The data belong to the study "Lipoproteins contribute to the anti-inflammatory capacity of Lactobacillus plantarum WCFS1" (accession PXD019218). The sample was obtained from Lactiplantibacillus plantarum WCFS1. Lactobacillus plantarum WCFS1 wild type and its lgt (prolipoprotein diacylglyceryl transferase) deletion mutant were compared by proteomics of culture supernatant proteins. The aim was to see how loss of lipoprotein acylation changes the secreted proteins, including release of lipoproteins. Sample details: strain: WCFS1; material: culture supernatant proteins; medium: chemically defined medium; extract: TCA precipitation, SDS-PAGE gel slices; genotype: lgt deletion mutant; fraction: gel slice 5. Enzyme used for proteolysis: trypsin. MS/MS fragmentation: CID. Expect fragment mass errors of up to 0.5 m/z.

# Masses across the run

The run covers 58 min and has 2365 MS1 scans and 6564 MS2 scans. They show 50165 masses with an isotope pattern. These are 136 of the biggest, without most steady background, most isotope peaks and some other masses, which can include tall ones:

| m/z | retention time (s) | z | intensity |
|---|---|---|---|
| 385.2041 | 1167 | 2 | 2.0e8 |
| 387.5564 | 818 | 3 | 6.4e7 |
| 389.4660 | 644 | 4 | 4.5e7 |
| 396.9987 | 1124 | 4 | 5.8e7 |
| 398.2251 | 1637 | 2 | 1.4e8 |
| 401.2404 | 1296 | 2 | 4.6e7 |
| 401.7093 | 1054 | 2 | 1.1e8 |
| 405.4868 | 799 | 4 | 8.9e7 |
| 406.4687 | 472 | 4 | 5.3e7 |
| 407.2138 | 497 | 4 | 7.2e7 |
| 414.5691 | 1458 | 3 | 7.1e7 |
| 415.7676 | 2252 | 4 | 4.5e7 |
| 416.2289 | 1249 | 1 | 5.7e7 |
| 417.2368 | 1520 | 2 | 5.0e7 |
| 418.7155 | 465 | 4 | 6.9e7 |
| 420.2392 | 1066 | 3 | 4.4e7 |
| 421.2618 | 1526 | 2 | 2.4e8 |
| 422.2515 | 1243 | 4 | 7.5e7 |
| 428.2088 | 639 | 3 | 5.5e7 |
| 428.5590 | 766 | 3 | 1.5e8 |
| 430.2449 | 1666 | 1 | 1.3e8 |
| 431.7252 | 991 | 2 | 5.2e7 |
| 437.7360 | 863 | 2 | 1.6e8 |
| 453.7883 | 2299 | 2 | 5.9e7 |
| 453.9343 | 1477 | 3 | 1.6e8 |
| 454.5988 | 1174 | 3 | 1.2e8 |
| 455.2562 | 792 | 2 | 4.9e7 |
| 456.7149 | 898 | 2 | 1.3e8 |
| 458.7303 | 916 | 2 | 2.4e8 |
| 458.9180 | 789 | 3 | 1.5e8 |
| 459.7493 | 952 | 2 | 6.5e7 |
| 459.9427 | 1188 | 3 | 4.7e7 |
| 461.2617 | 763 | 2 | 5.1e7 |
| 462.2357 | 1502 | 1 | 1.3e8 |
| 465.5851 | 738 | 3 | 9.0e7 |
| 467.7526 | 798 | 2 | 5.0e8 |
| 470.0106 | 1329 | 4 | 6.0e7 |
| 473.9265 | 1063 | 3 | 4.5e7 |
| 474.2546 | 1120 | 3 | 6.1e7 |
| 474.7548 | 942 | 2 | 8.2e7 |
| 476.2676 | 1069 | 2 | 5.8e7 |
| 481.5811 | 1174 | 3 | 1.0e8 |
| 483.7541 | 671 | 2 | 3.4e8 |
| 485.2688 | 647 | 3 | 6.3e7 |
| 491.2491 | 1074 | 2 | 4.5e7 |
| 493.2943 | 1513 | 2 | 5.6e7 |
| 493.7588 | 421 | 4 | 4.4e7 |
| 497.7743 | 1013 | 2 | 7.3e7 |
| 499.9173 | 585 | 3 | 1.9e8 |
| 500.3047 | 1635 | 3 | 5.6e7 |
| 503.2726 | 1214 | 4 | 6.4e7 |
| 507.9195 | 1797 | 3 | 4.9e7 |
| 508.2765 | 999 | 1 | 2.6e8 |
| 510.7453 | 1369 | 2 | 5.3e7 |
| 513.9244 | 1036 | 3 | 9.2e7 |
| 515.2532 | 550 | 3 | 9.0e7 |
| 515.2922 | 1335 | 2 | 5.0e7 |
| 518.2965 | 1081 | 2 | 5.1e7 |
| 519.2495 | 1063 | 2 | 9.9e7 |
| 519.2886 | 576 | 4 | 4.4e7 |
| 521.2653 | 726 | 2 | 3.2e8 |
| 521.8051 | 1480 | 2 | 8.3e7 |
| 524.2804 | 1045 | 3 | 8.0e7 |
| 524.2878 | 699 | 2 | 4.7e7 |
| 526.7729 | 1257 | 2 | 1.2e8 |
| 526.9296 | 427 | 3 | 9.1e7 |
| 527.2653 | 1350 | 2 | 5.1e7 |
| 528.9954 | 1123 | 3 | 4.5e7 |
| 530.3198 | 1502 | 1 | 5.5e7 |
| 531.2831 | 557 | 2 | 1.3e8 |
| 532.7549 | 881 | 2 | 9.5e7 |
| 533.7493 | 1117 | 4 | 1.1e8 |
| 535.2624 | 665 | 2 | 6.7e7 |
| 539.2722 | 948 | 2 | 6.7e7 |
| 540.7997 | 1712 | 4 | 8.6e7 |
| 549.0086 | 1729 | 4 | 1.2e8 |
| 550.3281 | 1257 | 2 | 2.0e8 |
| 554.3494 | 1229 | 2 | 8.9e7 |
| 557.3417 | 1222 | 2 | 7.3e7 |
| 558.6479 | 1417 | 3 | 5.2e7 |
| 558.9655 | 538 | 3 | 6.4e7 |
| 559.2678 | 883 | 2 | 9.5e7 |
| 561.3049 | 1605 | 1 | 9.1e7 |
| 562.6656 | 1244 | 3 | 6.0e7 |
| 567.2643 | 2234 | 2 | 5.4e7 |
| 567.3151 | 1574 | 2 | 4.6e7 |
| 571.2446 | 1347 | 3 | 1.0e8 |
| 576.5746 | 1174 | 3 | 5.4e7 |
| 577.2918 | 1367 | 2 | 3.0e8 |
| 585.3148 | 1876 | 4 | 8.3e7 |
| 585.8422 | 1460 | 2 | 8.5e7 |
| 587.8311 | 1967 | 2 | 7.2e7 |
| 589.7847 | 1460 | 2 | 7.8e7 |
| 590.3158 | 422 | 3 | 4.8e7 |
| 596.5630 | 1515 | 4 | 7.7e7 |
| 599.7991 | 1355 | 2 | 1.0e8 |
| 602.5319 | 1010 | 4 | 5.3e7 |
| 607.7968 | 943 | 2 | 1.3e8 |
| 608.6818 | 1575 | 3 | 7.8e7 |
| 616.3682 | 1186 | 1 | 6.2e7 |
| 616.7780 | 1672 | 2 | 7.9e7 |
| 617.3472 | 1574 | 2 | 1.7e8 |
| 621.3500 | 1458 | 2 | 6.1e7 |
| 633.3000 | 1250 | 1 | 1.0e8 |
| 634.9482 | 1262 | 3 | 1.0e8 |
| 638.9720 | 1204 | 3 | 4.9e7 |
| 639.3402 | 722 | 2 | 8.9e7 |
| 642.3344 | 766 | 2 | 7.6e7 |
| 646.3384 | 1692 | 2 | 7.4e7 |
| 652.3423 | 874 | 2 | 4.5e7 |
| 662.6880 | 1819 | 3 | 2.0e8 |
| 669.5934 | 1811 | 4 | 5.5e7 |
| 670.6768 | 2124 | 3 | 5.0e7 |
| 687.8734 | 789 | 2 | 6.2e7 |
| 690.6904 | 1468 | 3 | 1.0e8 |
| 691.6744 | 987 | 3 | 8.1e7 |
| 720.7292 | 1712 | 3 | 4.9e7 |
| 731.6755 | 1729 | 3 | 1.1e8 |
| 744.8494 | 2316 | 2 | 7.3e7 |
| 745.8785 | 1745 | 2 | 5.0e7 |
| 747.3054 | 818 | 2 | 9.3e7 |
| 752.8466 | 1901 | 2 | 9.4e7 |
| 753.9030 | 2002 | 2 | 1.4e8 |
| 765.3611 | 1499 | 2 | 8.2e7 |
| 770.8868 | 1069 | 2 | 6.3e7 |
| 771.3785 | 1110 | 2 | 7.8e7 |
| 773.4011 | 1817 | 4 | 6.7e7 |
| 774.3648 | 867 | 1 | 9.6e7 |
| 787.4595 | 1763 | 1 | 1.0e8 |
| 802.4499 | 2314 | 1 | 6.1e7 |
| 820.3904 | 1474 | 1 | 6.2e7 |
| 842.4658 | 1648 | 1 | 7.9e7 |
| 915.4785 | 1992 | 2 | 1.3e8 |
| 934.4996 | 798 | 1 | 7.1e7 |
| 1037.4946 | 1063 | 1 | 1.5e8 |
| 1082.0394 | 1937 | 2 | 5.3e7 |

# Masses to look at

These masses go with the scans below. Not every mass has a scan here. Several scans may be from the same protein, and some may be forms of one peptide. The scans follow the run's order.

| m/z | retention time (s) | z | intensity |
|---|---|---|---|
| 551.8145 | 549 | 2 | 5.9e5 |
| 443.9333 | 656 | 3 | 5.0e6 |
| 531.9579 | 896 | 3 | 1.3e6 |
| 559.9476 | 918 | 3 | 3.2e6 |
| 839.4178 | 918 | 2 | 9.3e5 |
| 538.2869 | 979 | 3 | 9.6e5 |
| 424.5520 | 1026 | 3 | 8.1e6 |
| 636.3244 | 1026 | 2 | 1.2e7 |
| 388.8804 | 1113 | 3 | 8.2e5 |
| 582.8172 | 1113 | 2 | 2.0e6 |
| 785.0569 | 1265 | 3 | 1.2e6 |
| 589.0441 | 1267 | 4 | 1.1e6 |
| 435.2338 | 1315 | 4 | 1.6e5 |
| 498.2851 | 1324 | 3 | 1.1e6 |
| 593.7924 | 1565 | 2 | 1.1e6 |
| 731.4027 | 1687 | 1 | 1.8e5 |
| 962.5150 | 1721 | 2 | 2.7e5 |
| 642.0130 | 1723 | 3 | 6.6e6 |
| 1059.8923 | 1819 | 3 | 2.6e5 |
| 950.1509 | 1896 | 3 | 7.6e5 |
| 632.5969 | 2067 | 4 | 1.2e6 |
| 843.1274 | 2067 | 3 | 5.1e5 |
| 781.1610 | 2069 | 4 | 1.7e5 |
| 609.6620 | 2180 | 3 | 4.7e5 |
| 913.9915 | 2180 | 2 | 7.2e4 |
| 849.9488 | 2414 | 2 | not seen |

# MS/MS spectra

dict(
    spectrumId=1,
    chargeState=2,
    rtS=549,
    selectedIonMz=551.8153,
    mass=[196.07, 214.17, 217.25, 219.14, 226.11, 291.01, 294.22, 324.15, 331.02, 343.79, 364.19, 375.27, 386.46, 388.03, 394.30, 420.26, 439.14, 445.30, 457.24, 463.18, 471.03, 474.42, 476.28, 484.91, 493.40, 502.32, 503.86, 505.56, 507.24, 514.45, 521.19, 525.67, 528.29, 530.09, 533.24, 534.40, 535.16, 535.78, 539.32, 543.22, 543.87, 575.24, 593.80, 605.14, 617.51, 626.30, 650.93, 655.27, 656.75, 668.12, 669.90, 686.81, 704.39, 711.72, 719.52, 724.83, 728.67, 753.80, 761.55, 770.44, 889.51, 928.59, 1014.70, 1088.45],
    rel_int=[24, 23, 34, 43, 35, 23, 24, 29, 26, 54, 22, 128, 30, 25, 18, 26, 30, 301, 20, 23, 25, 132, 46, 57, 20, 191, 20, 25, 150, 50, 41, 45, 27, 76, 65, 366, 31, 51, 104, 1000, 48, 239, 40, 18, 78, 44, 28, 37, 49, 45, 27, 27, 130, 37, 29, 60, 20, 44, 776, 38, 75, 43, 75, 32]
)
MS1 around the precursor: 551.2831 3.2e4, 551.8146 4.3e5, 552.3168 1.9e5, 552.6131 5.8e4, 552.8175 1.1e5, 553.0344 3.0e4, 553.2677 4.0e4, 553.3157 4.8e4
Candidate: VNKGETVTVR (confident)
What each peak is:
- 543.22: precursor-H2O^2+
- 761.55: y7
- 445.30: y8^2+
- 575.24: y5
- 502.32: y9^2+
- 474.42: y4
- 704.39: y6
- 375.27: y3
- 889.51: y8
- 928.59: b9
- 324.15: b3-H2O
- 528.29: b5
- 196.07: b2-H2O
- 214.17: b2
- 457.24: y4-NH3

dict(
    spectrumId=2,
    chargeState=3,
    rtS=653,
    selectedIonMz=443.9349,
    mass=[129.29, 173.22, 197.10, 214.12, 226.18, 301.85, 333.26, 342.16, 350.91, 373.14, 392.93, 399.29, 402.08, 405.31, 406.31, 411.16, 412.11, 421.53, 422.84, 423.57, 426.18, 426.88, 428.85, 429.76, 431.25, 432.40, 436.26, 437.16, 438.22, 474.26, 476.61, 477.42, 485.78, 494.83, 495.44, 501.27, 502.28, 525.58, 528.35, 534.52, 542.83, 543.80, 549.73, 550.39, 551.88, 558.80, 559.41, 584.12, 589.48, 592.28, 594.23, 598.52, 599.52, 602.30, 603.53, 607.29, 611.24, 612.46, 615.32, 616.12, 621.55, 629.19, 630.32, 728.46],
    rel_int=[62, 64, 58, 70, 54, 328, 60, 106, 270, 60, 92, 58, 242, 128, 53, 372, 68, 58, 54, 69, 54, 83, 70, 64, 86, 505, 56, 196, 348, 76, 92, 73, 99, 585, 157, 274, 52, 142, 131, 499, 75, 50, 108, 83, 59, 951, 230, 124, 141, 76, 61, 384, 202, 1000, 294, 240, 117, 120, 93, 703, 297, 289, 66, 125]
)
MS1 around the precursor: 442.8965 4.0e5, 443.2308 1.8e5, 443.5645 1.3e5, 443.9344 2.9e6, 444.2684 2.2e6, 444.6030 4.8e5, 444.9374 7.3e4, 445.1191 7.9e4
Against scan 1, this peptide measures about 227.17 Da heavier. Shared peaks include that scan's b2 and b5. Shifted by that mass, divided by the ion's charge: that scan's y3 to 602.30 (y5 here), y8^2+ to 558.80 (y10^2+ here), y9^2+ to 616.12 (y11^2+ here).
Candidate: VNKGETVTVRVK (confident)
What each peak is:
- 602.30: y5
- 558.80: y10^2+
- 616.12: y11^2+
- 494.83: y9^2+
- 411.16: y11^3+
- 438.22: precursor-H2O^3+
- 301.85: y5^2+
- 629.19: b6
- 501.27: y4
- 402.08: y3 or y7^2+
- 528.35: b5
- 728.46: b7
- 611.24: b6-H2O
- 342.16: b3
- 592.28: b11^2+
- 542.83: b10^2+
- 214.12: b2
- 630.32: b6 isotope
- 197.10: b2-NH3
- 399.29: b4
- 502.28: y4 isotope

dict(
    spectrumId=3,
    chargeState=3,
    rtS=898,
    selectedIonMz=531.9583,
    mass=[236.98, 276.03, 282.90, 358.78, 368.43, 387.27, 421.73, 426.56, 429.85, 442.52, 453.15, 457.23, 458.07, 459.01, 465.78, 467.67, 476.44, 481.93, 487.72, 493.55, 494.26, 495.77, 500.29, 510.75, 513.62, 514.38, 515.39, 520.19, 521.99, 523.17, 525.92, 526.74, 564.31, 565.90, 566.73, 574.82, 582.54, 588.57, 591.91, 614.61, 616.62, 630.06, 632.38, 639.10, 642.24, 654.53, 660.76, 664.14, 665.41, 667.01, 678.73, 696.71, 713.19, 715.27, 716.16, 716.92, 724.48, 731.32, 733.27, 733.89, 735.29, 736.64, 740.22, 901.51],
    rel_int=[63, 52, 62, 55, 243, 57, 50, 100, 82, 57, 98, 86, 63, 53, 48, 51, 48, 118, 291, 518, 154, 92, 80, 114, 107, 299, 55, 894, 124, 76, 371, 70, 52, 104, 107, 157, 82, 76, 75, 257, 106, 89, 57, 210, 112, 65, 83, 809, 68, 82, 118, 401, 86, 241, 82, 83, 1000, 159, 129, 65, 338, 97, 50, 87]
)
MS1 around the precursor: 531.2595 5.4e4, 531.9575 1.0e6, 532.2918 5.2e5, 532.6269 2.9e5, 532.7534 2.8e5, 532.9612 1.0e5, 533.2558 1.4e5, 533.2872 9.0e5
Candidate: unidentified

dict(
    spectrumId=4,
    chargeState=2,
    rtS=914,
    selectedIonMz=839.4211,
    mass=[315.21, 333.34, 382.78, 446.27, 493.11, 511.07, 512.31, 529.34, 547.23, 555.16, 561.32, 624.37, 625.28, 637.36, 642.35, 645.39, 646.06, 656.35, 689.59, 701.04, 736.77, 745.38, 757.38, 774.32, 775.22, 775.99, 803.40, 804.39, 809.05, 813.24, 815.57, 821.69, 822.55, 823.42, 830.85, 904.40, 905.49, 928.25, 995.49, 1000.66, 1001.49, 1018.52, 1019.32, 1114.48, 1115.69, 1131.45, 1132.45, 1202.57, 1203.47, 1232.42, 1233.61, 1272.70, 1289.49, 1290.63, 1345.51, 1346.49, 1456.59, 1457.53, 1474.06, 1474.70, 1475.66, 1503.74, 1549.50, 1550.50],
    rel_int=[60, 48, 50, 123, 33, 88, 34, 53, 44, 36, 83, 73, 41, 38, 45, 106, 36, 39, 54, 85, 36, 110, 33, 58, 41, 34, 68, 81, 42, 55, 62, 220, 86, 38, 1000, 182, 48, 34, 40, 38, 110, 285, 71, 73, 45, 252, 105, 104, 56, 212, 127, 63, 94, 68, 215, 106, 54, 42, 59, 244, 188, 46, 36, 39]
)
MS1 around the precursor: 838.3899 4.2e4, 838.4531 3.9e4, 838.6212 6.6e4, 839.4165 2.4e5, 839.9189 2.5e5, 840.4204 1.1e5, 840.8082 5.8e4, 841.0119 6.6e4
Candidate: STAESALNTNKDIEGK (confident)
What each peak is:
- 1018.52: y9
- 1131.45: y10
- 1474.70: b14
- 1345.51: b13
- 1232.42: b12
- 1475.66: b14 isotope
- 904.40: y8
- 1233.61: b12 isotope
- 446.27: y4
- 1001.49: y9-NH3
- 745.38: y14^2+
- 1346.49: b13 isotope
- 645.39: y12^2+
- 1132.45: y10 isotope
- 1202.57: y11
- 1289.49: y12
- 701.04: y13-H2O^2+
- 561.32: y5
- 1114.48: y10-NH3
- 1290.63: y12 isotope
- 803.40: y7
- 1272.70: y12-NH3
- 315.21: y3-H2O
- 774.32: b8
- 1203.47: y11 isotope
- 1456.59: b14-H2O
- 529.34: b6-H2O
- 905.49: y8 isotope
- 333.34: y3
- 1503.74: a15
- 642.35: b7-H2O
- 547.23: b6

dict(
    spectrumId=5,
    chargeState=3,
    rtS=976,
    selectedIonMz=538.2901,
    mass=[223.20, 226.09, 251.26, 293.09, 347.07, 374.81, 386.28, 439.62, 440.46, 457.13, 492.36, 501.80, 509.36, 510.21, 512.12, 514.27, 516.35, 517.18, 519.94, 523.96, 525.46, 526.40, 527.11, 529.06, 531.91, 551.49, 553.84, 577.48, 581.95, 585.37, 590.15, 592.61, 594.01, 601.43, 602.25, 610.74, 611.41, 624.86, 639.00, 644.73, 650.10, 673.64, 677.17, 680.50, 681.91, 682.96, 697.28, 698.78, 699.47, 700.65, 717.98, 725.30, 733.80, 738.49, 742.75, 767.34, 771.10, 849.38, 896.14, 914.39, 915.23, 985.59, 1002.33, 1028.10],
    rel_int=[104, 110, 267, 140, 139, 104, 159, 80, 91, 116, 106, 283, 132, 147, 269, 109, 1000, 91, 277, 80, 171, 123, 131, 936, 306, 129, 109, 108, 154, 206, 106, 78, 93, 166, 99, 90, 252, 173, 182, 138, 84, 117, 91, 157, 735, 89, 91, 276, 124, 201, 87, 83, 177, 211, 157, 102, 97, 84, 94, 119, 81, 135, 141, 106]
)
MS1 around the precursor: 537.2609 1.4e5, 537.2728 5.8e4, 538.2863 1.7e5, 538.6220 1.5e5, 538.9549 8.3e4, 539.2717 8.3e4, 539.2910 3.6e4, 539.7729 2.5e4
Candidate: HLNFVSSENPKVNK (confident)
What each peak is:
- 681.91: y12^2+
- 501.80: y9^2+
- 251.26: b2
- 611.41: b5
- 738.49: y13^2+
- 585.37: y5
- 624.86: y11^2+
- 551.49: y10^2+
- 699.47: y6
- 914.39: b8
- 223.20: a2
- 677.17: b12^2+
- 915.23: b8 isotope

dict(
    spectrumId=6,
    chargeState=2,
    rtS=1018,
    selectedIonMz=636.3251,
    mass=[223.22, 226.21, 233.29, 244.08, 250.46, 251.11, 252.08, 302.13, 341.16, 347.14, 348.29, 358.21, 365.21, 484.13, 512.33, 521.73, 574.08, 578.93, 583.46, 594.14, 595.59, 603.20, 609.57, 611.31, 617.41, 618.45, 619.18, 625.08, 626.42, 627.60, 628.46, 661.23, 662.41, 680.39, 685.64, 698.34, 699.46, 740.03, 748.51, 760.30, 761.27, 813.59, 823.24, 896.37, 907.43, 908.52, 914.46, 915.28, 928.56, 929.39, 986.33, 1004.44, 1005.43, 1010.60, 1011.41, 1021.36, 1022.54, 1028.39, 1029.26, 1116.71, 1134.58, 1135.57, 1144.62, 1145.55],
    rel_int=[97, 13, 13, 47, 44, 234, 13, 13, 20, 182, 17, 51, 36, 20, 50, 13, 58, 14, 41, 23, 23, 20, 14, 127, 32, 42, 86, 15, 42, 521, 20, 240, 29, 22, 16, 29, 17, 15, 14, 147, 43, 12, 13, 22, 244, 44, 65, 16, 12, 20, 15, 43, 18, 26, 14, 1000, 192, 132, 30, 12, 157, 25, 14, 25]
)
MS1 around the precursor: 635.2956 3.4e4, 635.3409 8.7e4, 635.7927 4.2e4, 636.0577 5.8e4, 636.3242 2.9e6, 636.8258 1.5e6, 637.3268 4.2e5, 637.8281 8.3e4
Compared with scan 5, this peptide measures about 341.21 Da lighter. Recurring here: scan 5's b2, b5 and b8. Moved by the same mass: scan 5's y5 to 244.08 (y2 here), y6 to 358.21 (y3 here).
Candidate: HLNFVSSENPK (confident)
What each peak is:
- 1021.36: y9
- 627.60: precursor-H2O^2+
- 907.43: y8
- 661.23: y6
- 251.11: b2
- 1022.54: y9 isotope
- 347.14: b3-H2O
- 1134.58: y10
- 760.30: y7
- 1028.39: b9
- 611.31: b5
- 223.22: a2
- 914.46: b8
- 358.21: y3
- 512.33: b4
- 244.08: y2
- 908.52: y8 isotope
- 761.27: y7 isotope
- 1004.44: y9-NH3
- 365.21: b3
- 1029.26: b9 isotope
- 698.34: b6
- 662.41: y6 isotope
- 1010.60: b9-H2O
- 1135.57: y10 isotope
- 594.14: b5-NH3
- 896.37: b8-H2O
- 680.39: b6-H2O
- 341.16: y3-NH3
- 484.13: a4
- 1005.43: y9-NH3 isotope
- 699.46: b6 isotope
- 915.28: b8 isotope

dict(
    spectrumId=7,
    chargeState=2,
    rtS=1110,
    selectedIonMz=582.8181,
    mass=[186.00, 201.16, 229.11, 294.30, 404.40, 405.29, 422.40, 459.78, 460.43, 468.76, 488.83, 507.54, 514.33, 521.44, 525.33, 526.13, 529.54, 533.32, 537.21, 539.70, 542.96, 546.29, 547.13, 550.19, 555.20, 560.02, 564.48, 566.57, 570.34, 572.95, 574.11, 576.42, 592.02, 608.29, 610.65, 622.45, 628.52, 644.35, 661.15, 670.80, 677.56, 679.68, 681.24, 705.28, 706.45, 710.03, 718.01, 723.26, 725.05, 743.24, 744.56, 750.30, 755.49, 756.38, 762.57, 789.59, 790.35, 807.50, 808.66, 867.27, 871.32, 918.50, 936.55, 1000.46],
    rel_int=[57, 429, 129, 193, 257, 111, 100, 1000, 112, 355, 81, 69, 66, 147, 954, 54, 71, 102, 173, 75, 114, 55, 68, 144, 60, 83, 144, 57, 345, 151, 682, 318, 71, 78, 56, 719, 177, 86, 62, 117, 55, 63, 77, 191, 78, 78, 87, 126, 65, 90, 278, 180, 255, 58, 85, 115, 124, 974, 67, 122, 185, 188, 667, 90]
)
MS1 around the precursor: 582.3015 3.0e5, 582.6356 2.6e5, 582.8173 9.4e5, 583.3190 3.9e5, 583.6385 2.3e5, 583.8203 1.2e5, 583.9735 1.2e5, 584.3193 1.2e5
Candidate: DIEGKTVQFK (confident)
What each peak is:
- 807.50: y7
- 525.33: y9^2+ or b5-H2O
- 622.45: y5
- 574.11: precursor-H2O^2+
- 936.55: y8
- 201.16: a2
- 468.76: y8^2+
- 404.40: y7^2+ or y3-H2O
- 294.30: y2
- 918.50: y8-H2O
- 871.32: b8
- 750.30: y6
- 521.44: y4
- 229.11: b2
- 422.40: y3
- 1000.46: b9-H2O
- 743.24: b7
- 644.35: b6
- 808.66: y7 isotope

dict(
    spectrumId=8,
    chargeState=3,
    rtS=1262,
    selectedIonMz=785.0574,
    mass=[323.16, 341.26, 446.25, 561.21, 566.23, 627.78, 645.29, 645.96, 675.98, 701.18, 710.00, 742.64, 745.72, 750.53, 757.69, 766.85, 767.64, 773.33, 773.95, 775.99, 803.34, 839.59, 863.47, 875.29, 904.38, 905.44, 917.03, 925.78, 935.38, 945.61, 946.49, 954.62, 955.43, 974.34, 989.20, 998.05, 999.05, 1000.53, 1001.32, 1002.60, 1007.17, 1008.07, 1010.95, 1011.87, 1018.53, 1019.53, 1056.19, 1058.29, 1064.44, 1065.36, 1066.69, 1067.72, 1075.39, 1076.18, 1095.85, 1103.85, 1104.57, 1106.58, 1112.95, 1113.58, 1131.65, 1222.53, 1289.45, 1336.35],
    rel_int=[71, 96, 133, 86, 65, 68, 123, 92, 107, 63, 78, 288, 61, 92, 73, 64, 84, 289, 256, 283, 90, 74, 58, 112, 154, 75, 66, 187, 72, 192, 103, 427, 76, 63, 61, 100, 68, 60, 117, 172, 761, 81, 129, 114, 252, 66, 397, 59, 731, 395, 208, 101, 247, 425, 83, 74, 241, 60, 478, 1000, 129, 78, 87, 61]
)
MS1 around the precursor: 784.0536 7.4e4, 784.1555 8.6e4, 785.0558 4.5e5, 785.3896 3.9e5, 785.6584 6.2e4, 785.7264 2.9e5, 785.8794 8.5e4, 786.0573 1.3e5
Against scan 4, this peptide measures about 675.32 Da heavier. Recurring here: that scan's y4, y5, y7, y8, y9, y10 and y12^2+. Shifted by that mass: scan 4's b6 to 1222.53 (b12 here).
Candidate: KPDYTASTAESALNTNKDIEGK (confident)
What each peak is:
- 1007.17: y19^2+
- 1064.44: b10
- 1112.95: y21^2+
- 954.62: b18^2+
- 1065.36: b10 isotope
- 742.64: y21^3+
- 775.99: b15^2+
- 1018.53: y9
- 1075.39: b20^2+
- 1066.69: b20-H2O^2+
- 945.61: b18-H2O^2+
- 925.78: y18^2+
- 904.38: y8
- 446.25: y4
- 1010.95: b19^2+
- 1131.65: y10
- 645.29: y12^2+
- 875.29: y17^2+
- 998.05: y19-H2O^2+
- 341.26: b3
- 803.34: y7
- 561.21: y5
- 1222.53: b12
- 905.44: y8 isotope
- 839.59: y16^2+
- 935.38: b9
- 323.16: b3-H2O
- 1019.53: y9 isotope
- 566.23: y10^2+
- 766.85: b15-H2O^2+
- 1000.53: y9-H2O

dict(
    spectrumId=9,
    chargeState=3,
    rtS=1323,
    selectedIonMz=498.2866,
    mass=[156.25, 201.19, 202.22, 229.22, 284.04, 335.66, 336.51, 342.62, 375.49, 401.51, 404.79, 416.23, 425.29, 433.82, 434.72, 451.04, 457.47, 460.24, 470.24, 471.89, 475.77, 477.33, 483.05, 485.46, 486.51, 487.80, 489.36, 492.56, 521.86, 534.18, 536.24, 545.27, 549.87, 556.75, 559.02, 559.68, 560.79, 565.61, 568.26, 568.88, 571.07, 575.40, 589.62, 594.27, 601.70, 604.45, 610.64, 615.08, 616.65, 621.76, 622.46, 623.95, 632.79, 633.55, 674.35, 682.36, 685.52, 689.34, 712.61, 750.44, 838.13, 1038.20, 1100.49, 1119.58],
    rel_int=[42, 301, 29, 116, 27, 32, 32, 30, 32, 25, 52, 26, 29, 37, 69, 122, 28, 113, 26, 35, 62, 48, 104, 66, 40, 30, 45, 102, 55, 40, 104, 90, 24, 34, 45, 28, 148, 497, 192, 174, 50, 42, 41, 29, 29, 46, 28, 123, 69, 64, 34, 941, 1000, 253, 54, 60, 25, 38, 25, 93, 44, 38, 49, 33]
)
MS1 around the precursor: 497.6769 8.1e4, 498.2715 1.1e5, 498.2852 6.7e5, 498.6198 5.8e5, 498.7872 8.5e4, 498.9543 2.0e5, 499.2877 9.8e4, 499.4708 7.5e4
Compared with scan 7, this peptide measures about 328.22 Da heavier. Recurring here: that scan's b2. Shifted by that mass, divided by the ion's charge: that scan's y2 to 622.46 (y5 here), y3 to 750.44 (y6 here), y8^2+ to 632.79 (y11^2+ here).
Candidate: DIEGKTVQFKISK (confident)
What each peak is:
- 632.79: y11^2+
- 623.95: y11-H2O^2+
- 201.19: a2
- 568.26: y10^2+
- 229.22: b2
- 460.24: y12^3+
- 492.56: precursor-H2O^3+
- 750.44: y6
- 604.45: y5-H2O
- 622.46: y5
- 457.47: y4-H2O

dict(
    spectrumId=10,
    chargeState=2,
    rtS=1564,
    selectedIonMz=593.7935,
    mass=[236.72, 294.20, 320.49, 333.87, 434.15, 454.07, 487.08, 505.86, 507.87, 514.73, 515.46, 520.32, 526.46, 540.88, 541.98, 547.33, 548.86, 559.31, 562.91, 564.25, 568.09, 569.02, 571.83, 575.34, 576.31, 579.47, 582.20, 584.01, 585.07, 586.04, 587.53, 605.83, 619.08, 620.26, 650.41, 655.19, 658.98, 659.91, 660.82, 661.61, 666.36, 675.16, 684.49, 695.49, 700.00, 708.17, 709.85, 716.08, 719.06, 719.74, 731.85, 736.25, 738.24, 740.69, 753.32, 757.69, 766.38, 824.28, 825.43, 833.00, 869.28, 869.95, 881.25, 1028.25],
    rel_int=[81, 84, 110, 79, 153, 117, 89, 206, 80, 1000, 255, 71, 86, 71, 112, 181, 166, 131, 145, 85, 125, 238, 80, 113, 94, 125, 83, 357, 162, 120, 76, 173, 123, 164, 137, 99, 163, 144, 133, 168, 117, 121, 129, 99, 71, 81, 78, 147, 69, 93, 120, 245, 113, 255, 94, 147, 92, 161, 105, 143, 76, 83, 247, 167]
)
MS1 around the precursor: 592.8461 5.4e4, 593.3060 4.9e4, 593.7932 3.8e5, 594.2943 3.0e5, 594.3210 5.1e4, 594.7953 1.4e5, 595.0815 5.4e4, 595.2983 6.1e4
Candidate: SAFGYNLETGK (confident)
What each peak is:
- 514.73: y9^2+
- 881.25: y8
- 736.25: b7-NH3
- 547.33: y5
- 1028.25: y9
- 824.28: y7
- 434.15: y4
- 825.43: y7 isotope
- 753.32: b7

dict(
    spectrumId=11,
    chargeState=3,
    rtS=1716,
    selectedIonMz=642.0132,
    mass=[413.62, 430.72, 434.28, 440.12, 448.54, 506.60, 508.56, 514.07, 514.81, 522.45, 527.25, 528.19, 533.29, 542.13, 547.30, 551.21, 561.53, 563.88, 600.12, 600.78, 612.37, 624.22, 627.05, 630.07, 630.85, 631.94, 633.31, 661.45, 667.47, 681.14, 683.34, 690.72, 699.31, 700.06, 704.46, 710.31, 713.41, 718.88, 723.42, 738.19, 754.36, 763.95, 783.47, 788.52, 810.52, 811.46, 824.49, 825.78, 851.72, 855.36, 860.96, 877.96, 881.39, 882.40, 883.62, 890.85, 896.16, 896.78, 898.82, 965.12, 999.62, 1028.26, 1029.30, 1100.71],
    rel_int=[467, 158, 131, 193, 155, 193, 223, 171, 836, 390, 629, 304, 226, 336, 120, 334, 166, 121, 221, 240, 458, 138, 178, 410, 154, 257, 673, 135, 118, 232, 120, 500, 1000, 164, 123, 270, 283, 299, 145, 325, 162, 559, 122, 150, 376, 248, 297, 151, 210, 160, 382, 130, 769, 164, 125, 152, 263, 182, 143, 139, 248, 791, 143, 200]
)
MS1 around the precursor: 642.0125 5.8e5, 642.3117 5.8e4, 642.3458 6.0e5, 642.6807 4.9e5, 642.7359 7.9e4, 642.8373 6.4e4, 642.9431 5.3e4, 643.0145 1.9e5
Compared with scan 10, the neutral mass is about 737.45 Da heavier. Shared peaks include scan 10's y5, y8, y9 and y9^2+.
Candidate: ISKVVPNSAFGYNLETGK (confident)
What each peak is:
- 699.31: y13^2+
- 514.81: y9^2+
- 1028.26: y9
- 881.39: y8
- 527.25: b5
- 522.45: b10^2+
- 860.96: b16^2+
- 810.52: b15^2+
- 551.21: b11^2+
- 738.19: b7
- 882.40: y8 isotope
- 448.54: b9^2+
- 1029.30: y9 isotope
- 624.22: b6
- 547.30: y5

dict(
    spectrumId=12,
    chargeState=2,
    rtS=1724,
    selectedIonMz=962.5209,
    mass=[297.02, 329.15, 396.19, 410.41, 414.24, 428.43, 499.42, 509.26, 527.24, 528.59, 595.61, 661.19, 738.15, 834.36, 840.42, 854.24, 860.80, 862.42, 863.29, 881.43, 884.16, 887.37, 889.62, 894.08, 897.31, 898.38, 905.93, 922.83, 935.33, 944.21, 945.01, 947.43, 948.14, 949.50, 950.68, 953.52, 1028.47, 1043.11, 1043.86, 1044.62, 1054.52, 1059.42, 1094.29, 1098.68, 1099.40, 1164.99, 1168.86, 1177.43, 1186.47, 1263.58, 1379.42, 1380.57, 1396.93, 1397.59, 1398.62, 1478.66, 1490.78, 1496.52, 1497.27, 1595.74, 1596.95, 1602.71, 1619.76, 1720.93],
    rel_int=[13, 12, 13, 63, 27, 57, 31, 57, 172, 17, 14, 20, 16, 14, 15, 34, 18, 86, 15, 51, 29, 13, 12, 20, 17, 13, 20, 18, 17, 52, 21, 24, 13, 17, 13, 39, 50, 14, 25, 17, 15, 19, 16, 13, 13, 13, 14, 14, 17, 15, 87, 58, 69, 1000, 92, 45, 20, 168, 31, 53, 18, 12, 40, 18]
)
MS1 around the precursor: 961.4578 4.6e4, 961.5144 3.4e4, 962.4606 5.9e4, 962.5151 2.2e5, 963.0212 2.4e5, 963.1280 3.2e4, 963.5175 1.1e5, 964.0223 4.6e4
Same neutral mass as scan 11, at another charge and at about the same time. Recurring here: scan 11's b5, y8 and y9.
Candidate: ISKVVPNSAFGYNLETGK (confident)
What each peak is:
- 1397.59: y13
- 527.24: b5
- 1496.52: y14
- 1398.62: y13 isotope
- 862.42: y16^2+
- 410.41: b4-H2O
- 509.26: b5-H2O
- 428.43: b4
- 1595.74: y15
- 881.43: y8
- 1028.47: y9
- 1478.66: y14-H2O
- 1619.76: b15
- 953.52: precursor-H2O^2+
- 499.42: a5
- 1490.78: b14
- 1263.58: b12

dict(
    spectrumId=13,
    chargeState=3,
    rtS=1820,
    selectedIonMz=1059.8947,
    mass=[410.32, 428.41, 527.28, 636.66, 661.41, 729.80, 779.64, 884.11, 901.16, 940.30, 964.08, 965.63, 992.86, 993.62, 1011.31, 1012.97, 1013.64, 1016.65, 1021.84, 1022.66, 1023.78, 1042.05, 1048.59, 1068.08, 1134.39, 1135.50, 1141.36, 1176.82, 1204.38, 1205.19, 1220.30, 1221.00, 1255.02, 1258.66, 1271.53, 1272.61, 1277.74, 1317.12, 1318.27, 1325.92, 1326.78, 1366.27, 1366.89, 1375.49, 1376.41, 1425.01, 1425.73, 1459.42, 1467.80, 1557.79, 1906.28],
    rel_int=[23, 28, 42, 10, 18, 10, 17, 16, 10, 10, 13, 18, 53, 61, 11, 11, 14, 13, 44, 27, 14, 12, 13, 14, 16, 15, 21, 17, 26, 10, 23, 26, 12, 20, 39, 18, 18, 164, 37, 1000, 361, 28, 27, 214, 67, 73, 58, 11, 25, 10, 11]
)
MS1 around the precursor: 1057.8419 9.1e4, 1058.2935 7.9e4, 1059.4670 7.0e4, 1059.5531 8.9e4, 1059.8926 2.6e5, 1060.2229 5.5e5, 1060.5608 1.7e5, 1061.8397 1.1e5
Candidate: ISKVVPNSAFGYNLETGKHLNFVSSEN[Deamidated]PK (possible) or ISKVVPNSAFGYNLETGKHLN[Deamidated]FVSSENPK (unlikely) or ISKVVPNSAFGYNLETGKHLNFVSSENPK selected as M+1 (unlikely) or ISKVVPNSAFGYN[Deamidated]LETGKHLNFVSSENPK (unlikely)
What each peak is (first sequence):
- 1325.92: y24^2+
- 1375.49: y25^2+
- 1317.12: y24-H2O^2+
- 993.62: y27^3+
- 527.28: b5
- 428.41: b4
- 1366.89: y25-H2O^2+
- 1221.00: y22^2+
- 1467.80: b27^2+
- 410.32: b4-H2O
- 1258.66: b23^2+

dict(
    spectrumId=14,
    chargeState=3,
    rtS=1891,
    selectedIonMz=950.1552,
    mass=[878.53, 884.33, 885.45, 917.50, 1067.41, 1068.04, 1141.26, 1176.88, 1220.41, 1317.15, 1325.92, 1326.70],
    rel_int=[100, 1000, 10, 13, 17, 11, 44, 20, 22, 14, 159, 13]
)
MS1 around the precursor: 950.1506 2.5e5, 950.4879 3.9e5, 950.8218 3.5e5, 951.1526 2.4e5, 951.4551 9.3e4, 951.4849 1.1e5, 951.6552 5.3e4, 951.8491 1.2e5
Candidate: VVPNSAFGYNLETGKHLNFVSSENPK (possible)
What each peak is:
- 884.33: y24^3+
- 1325.92: y24^2+
- 878.53: y24-H2O^3+ or y24-NH3^3+
- 1141.26: y20^2+
- 1220.41: y22^2+
- 1176.88: y21^2+

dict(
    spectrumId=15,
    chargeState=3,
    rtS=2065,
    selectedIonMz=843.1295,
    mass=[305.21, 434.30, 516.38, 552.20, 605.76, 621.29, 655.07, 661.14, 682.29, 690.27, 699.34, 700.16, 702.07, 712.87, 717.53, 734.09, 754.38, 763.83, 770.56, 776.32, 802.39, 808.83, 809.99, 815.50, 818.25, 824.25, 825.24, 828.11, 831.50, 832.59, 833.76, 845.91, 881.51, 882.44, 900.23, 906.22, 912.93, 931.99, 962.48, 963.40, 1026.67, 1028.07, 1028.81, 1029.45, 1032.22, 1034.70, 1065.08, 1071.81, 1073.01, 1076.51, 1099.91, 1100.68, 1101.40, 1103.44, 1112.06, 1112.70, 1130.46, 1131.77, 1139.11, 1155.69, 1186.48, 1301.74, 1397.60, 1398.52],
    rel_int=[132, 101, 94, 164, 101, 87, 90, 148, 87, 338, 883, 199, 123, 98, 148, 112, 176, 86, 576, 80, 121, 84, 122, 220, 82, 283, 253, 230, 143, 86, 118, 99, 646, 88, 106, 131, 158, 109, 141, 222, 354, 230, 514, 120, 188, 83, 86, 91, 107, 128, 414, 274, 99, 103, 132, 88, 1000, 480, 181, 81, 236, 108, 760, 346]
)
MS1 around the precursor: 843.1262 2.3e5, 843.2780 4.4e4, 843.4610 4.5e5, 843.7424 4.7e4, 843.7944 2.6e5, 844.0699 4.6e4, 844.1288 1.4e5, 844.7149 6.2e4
Relative to scan 12, this peptide measures about 603.34 Da heavier. Shared peaks include that scan's y8 and y13. Shifted by that mass: that scan's b5 to 1130.46 (b10 here).
Candidate: TVQFKISKVVPNSAFGYNLETGK (confident)
What each peak is:
- 1130.46: b10
- 699.34: y13^2+
- 1397.60: y13
- 881.51: y8
- 1099.91: y20^2+
- 1026.67: y19^2+
- 1398.52: y13 isotope
- 690.27: y13-H2O^2+
- 824.25: y7
- 1186.48: y11
- 661.14: y6 or b18^3+
- 717.53: b6
- 962.48: y18^2+
- 305.21: y3
- 1112.06: b20^2+
- 906.22: y17^2+
- 434.30: y4
- 516.38: b9^2+
- 882.44: y8 isotope

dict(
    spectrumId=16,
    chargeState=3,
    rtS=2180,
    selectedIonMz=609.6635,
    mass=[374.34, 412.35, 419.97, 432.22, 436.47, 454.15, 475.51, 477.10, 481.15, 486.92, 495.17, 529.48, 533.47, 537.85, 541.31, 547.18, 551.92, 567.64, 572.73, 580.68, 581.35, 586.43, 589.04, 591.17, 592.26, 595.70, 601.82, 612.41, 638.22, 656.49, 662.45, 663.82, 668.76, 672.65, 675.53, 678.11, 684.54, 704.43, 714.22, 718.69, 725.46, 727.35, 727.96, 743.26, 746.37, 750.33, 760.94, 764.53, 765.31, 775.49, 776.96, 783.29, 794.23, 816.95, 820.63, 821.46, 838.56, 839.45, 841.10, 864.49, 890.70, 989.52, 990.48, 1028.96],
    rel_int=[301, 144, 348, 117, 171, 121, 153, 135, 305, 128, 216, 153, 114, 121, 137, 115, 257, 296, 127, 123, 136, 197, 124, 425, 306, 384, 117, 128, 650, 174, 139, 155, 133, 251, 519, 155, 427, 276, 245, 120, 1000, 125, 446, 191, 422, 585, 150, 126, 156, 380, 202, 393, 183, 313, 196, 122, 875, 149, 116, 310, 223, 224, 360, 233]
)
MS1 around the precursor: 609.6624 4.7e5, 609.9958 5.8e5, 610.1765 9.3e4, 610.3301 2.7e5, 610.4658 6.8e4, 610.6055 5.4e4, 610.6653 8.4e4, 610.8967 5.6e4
Candidate: KASSSVGSWVISYTNLK (confident)
What each peak is:
- 725.46: y6
- 838.56: y7
- 595.70: b12^2+
- 419.97: y7^2+
- 374.34: y3
- 704.43: b8
- 551.92: b11^2+
- 989.52: b10
- 586.43: b12-H2O^2+
- 475.51: y4
- 839.45: y7 isotope
- 727.35: b14^2+ or y13^2+
- 841.10: b16^2+ or y16-H2O^2+

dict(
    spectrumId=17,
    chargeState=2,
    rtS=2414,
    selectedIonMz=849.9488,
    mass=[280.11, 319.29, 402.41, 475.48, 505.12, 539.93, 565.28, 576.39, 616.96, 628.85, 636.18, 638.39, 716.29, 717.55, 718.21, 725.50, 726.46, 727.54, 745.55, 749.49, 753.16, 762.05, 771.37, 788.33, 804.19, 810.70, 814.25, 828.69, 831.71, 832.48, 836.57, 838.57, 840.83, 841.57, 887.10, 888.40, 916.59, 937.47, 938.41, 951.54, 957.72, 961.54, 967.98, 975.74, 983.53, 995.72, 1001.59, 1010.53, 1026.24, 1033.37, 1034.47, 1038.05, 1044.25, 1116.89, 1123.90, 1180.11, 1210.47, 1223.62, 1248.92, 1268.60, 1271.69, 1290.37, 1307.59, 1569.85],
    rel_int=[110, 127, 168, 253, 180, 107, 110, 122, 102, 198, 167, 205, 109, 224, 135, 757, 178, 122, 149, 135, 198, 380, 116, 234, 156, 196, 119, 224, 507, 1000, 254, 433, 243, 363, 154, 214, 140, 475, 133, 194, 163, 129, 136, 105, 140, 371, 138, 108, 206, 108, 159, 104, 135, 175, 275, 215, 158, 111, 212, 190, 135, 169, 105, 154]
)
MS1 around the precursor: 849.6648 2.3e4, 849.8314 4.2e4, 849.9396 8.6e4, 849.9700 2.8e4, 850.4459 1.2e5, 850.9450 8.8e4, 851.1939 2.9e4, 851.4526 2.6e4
Against scan 16, the neutral mass is about 128.09 Da lighter. The peaks in common include that scan's y4, y6 and y7. Moved by the same mass: that scan's b8 to 576.39 (b7 here).
Candidate: ASSSVGSWVISYTNLK (probable)
What each peak is:
- 725.50: y6
- 937.47: y8
- 838.57: y7
- 762.05: y14-H2O^2+ or b8
- 1123.90: y9
- 475.48: y4
- 840.83: precursor-H2O^2+
- 638.39: y5
- 726.46: y6 isotope
- 938.41: y8 isotope
- 576.39: b7
- 1307.59: b13-H2O

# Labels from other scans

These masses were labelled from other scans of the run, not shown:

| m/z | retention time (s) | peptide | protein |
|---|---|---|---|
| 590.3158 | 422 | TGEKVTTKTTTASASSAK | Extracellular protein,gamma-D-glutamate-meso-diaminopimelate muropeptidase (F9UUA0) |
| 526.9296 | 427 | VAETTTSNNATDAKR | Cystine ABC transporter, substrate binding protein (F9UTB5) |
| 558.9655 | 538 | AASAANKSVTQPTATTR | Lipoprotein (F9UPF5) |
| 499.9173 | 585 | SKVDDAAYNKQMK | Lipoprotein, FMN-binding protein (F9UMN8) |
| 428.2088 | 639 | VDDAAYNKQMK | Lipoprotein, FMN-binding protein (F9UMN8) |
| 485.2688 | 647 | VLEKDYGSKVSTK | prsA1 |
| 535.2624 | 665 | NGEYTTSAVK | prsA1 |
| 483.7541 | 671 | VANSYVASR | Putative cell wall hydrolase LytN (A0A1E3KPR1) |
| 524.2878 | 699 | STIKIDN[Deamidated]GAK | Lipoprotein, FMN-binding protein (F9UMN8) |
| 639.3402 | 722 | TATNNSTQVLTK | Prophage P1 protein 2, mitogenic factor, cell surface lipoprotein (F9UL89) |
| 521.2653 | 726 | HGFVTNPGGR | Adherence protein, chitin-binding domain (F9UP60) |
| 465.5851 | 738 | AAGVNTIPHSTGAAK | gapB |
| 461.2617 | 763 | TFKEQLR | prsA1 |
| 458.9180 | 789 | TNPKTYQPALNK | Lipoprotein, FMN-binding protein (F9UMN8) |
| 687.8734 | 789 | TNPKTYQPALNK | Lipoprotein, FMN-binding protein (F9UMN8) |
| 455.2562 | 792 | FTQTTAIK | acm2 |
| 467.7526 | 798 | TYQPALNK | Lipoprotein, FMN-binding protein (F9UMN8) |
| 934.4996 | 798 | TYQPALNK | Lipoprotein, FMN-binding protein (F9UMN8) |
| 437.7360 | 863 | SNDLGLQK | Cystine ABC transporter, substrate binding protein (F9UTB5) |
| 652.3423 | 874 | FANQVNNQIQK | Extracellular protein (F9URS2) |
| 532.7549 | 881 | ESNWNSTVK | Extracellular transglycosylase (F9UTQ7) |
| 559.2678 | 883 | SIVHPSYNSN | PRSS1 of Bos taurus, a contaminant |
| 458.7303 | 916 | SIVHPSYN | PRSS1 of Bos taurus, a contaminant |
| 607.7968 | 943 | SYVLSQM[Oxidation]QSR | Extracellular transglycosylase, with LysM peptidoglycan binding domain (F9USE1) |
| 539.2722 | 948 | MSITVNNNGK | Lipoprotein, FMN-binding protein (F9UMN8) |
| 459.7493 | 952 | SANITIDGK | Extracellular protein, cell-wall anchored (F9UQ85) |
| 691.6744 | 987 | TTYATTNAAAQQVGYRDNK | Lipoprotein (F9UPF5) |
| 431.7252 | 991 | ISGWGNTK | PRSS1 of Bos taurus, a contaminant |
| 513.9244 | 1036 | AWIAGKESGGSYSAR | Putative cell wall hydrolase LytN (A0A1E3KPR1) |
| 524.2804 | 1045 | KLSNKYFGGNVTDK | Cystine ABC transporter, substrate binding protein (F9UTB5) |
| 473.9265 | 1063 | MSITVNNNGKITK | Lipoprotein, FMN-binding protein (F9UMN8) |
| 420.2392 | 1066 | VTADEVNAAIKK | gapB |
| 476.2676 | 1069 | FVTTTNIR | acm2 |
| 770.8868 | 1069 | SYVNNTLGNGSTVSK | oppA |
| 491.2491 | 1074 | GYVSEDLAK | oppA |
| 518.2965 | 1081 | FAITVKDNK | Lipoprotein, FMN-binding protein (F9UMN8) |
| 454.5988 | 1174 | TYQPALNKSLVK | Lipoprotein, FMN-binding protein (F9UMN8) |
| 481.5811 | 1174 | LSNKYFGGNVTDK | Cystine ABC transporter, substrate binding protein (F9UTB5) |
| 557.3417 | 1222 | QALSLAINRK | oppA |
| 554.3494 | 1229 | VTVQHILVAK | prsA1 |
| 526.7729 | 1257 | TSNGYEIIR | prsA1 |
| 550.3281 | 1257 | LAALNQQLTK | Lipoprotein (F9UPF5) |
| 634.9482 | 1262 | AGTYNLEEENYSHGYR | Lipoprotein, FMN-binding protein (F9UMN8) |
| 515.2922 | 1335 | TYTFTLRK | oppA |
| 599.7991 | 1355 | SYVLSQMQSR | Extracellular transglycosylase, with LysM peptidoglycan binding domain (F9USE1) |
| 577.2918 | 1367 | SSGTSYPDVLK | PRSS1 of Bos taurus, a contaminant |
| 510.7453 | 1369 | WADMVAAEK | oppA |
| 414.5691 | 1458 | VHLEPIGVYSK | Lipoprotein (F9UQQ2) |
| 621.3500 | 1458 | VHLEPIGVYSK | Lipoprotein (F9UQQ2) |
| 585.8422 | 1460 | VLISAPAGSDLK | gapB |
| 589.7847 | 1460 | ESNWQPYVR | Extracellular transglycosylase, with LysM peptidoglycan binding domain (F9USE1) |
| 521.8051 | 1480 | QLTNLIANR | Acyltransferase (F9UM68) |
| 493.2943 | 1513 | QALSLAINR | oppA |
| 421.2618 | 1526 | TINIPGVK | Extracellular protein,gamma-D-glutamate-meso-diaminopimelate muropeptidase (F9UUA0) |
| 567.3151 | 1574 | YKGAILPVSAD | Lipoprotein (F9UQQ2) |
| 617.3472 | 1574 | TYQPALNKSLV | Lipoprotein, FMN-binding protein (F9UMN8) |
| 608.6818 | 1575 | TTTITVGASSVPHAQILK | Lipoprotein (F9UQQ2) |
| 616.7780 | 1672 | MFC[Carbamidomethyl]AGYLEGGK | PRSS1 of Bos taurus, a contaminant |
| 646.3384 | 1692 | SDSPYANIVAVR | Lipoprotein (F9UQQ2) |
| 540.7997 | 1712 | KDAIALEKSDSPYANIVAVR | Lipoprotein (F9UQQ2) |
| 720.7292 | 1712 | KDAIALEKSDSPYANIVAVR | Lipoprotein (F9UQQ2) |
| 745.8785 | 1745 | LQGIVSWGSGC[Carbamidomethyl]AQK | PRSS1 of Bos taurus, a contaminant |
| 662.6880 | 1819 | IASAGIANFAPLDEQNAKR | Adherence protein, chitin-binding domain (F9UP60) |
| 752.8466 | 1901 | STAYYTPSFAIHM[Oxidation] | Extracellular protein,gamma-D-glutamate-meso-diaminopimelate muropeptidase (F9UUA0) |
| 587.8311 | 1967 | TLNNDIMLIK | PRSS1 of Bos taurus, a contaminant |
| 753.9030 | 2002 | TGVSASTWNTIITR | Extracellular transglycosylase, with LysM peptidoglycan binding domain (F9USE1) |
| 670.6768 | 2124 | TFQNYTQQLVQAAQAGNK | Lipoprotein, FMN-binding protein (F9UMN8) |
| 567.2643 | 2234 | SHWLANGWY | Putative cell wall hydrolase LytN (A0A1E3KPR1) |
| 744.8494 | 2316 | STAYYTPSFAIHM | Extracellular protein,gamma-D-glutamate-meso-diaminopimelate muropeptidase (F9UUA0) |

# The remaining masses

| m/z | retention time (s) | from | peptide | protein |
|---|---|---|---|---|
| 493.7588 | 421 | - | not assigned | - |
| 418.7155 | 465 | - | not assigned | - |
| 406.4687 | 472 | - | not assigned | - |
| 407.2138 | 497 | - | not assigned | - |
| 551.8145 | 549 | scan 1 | VNKGETVTVR | Prophage P2a protein 7 extracellular protein with lipoprotein anchor (F9UQY9) |
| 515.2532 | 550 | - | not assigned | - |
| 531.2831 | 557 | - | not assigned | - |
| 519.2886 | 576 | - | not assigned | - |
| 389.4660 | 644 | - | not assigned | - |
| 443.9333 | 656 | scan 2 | VNKGETVTVRVK | Prophage P2a protein 7 extracellular protein with lipoprotein anchor (F9UQY9) |
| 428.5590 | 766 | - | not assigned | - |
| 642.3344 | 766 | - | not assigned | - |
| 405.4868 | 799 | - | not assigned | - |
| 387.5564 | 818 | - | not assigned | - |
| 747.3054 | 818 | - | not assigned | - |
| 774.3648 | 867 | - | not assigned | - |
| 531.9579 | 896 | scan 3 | not assigned | - |
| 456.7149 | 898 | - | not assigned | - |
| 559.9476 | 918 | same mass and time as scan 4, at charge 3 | STAESALNTNKDIEGK | Prophage P2a protein 7 extracellular protein with lipoprotein anchor (F9UQY9) |
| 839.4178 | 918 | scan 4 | STAESALNTNKDIEGK | Prophage P2a protein 7 extracellular protein with lipoprotein anchor (F9UQY9) |
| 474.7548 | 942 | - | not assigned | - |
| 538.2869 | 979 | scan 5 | HLNFVSSENPKVNK | Prophage P2a protein 7 extracellular protein with lipoprotein anchor (F9UQY9) |
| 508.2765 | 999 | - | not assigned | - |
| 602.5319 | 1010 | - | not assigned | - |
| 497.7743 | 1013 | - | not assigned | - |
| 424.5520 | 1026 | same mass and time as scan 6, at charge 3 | HLNFVSSENPK | Prophage P2a protein 7 extracellular protein with lipoprotein anchor (F9UQY9) |
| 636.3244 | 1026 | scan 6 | HLNFVSSENPK | Prophage P2a protein 7 extracellular protein with lipoprotein anchor (F9UQY9) |
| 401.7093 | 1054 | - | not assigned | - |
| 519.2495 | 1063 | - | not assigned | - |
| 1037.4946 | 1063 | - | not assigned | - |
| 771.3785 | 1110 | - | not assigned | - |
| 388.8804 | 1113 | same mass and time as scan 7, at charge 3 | DIEGKTVQFK | Prophage P2a protein 7 extracellular protein with lipoprotein anchor (F9UQY9) |
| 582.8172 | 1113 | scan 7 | DIEGKTVQFK | Prophage P2a protein 7 extracellular protein with lipoprotein anchor (F9UQY9) |
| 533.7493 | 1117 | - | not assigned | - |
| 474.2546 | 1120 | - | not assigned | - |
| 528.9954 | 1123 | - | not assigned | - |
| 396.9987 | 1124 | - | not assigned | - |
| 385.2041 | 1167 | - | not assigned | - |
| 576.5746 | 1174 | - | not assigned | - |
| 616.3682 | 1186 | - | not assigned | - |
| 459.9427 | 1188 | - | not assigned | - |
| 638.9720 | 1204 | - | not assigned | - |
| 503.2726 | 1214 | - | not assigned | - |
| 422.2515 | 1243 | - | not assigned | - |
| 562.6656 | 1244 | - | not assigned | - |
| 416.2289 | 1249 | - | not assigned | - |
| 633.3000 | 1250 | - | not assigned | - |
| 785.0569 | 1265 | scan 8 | KPDYTASTAESALNTNKDIEGK | Prophage P2a protein 7 extracellular protein with lipoprotein anchor (F9UQY9) |
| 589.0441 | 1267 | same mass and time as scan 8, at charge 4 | KPDYTASTAESALNTNKDIEGK | Prophage P2a protein 7 extracellular protein with lipoprotein anchor (F9UQY9) |
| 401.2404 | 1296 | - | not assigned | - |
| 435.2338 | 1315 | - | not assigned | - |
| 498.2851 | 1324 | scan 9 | DIEGKTVQFKISK | Prophage P2a protein 7 extracellular protein with lipoprotein anchor (F9UQY9) |
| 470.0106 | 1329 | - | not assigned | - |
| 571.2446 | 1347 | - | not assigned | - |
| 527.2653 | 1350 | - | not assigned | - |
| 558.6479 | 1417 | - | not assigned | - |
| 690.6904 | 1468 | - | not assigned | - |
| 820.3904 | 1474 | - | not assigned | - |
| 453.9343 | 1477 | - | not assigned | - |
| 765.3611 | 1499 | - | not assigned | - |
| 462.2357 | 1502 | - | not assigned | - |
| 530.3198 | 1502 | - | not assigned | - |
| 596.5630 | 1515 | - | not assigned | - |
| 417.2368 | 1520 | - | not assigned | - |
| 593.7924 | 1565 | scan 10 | SAFGYNLETGK | Prophage P2a protein 7 extracellular protein with lipoprotein anchor (F9UQY9) |
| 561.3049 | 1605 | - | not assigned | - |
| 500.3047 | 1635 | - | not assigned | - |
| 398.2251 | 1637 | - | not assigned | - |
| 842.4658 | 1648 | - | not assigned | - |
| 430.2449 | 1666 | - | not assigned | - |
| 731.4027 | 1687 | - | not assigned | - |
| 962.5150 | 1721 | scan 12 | ISKVVPNSAFGYNLETGK | Prophage P2a protein 7 extracellular protein with lipoprotein anchor (F9UQY9) |
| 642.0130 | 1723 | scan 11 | ISKVVPNSAFGYNLETGK | Prophage P2a protein 7 extracellular protein with lipoprotein anchor (F9UQY9) |
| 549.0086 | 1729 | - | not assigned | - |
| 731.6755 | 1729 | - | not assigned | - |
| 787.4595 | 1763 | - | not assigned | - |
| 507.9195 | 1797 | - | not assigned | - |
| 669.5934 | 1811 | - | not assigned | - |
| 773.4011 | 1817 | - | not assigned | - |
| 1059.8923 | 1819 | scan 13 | ISKVVPNSAFGYNLETGKHLNFVSSEN[Deamidated]PK (modification uncertain) | Prophage P2a protein 7 extracellular protein with lipoprotein anchor (F9UQY9) |
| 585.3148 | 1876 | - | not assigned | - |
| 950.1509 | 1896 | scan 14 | VVPNSAFGYNLETGKHLNFVSSENPK (uncertain) | Prophage P2a protein 7 extracellular protein with lipoprotein anchor (F9UQY9), if the peptide is right |
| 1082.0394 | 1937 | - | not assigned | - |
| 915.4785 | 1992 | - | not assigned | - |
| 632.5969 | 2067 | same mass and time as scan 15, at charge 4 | TVQFKISKVVPNSAFGYNLETGK | Prophage P2a protein 7 extracellular protein with lipoprotein anchor (F9UQY9) |
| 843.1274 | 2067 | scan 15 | TVQFKISKVVPNSAFGYNLETGK | Prophage P2a protein 7 extracellular protein with lipoprotein anchor (F9UQY9) |
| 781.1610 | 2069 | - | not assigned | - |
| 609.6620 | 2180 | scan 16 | KASSSVGSWVISYTNLK | Prophage P2a protein 7 extracellular protein with lipoprotein anchor (F9UQY9) |
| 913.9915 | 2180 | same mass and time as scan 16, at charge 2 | KASSSVGSWVISYTNLK | Prophage P2a protein 7 extracellular protein with lipoprotein anchor (F9UQY9) |
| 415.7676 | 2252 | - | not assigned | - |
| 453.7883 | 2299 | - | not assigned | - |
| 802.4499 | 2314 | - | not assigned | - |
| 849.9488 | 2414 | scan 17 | ASSSVGSWVISYTNLK | Prophage P2a protein 7 extracellular protein with lipoprotein anchor (F9UQY9) |

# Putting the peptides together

- Scans 1, 2, 4, 5, 6, 7, 8, 9, 10, 11, 12, 13, 15, 16 and 17: 14 peptides of Prophage P2a protein 7 extracellular protein with lipoprotein anchor (lp_2450, F9UQY9). These scans cover residues 25-109 of its 111 residues. Scan 14 may belong here too.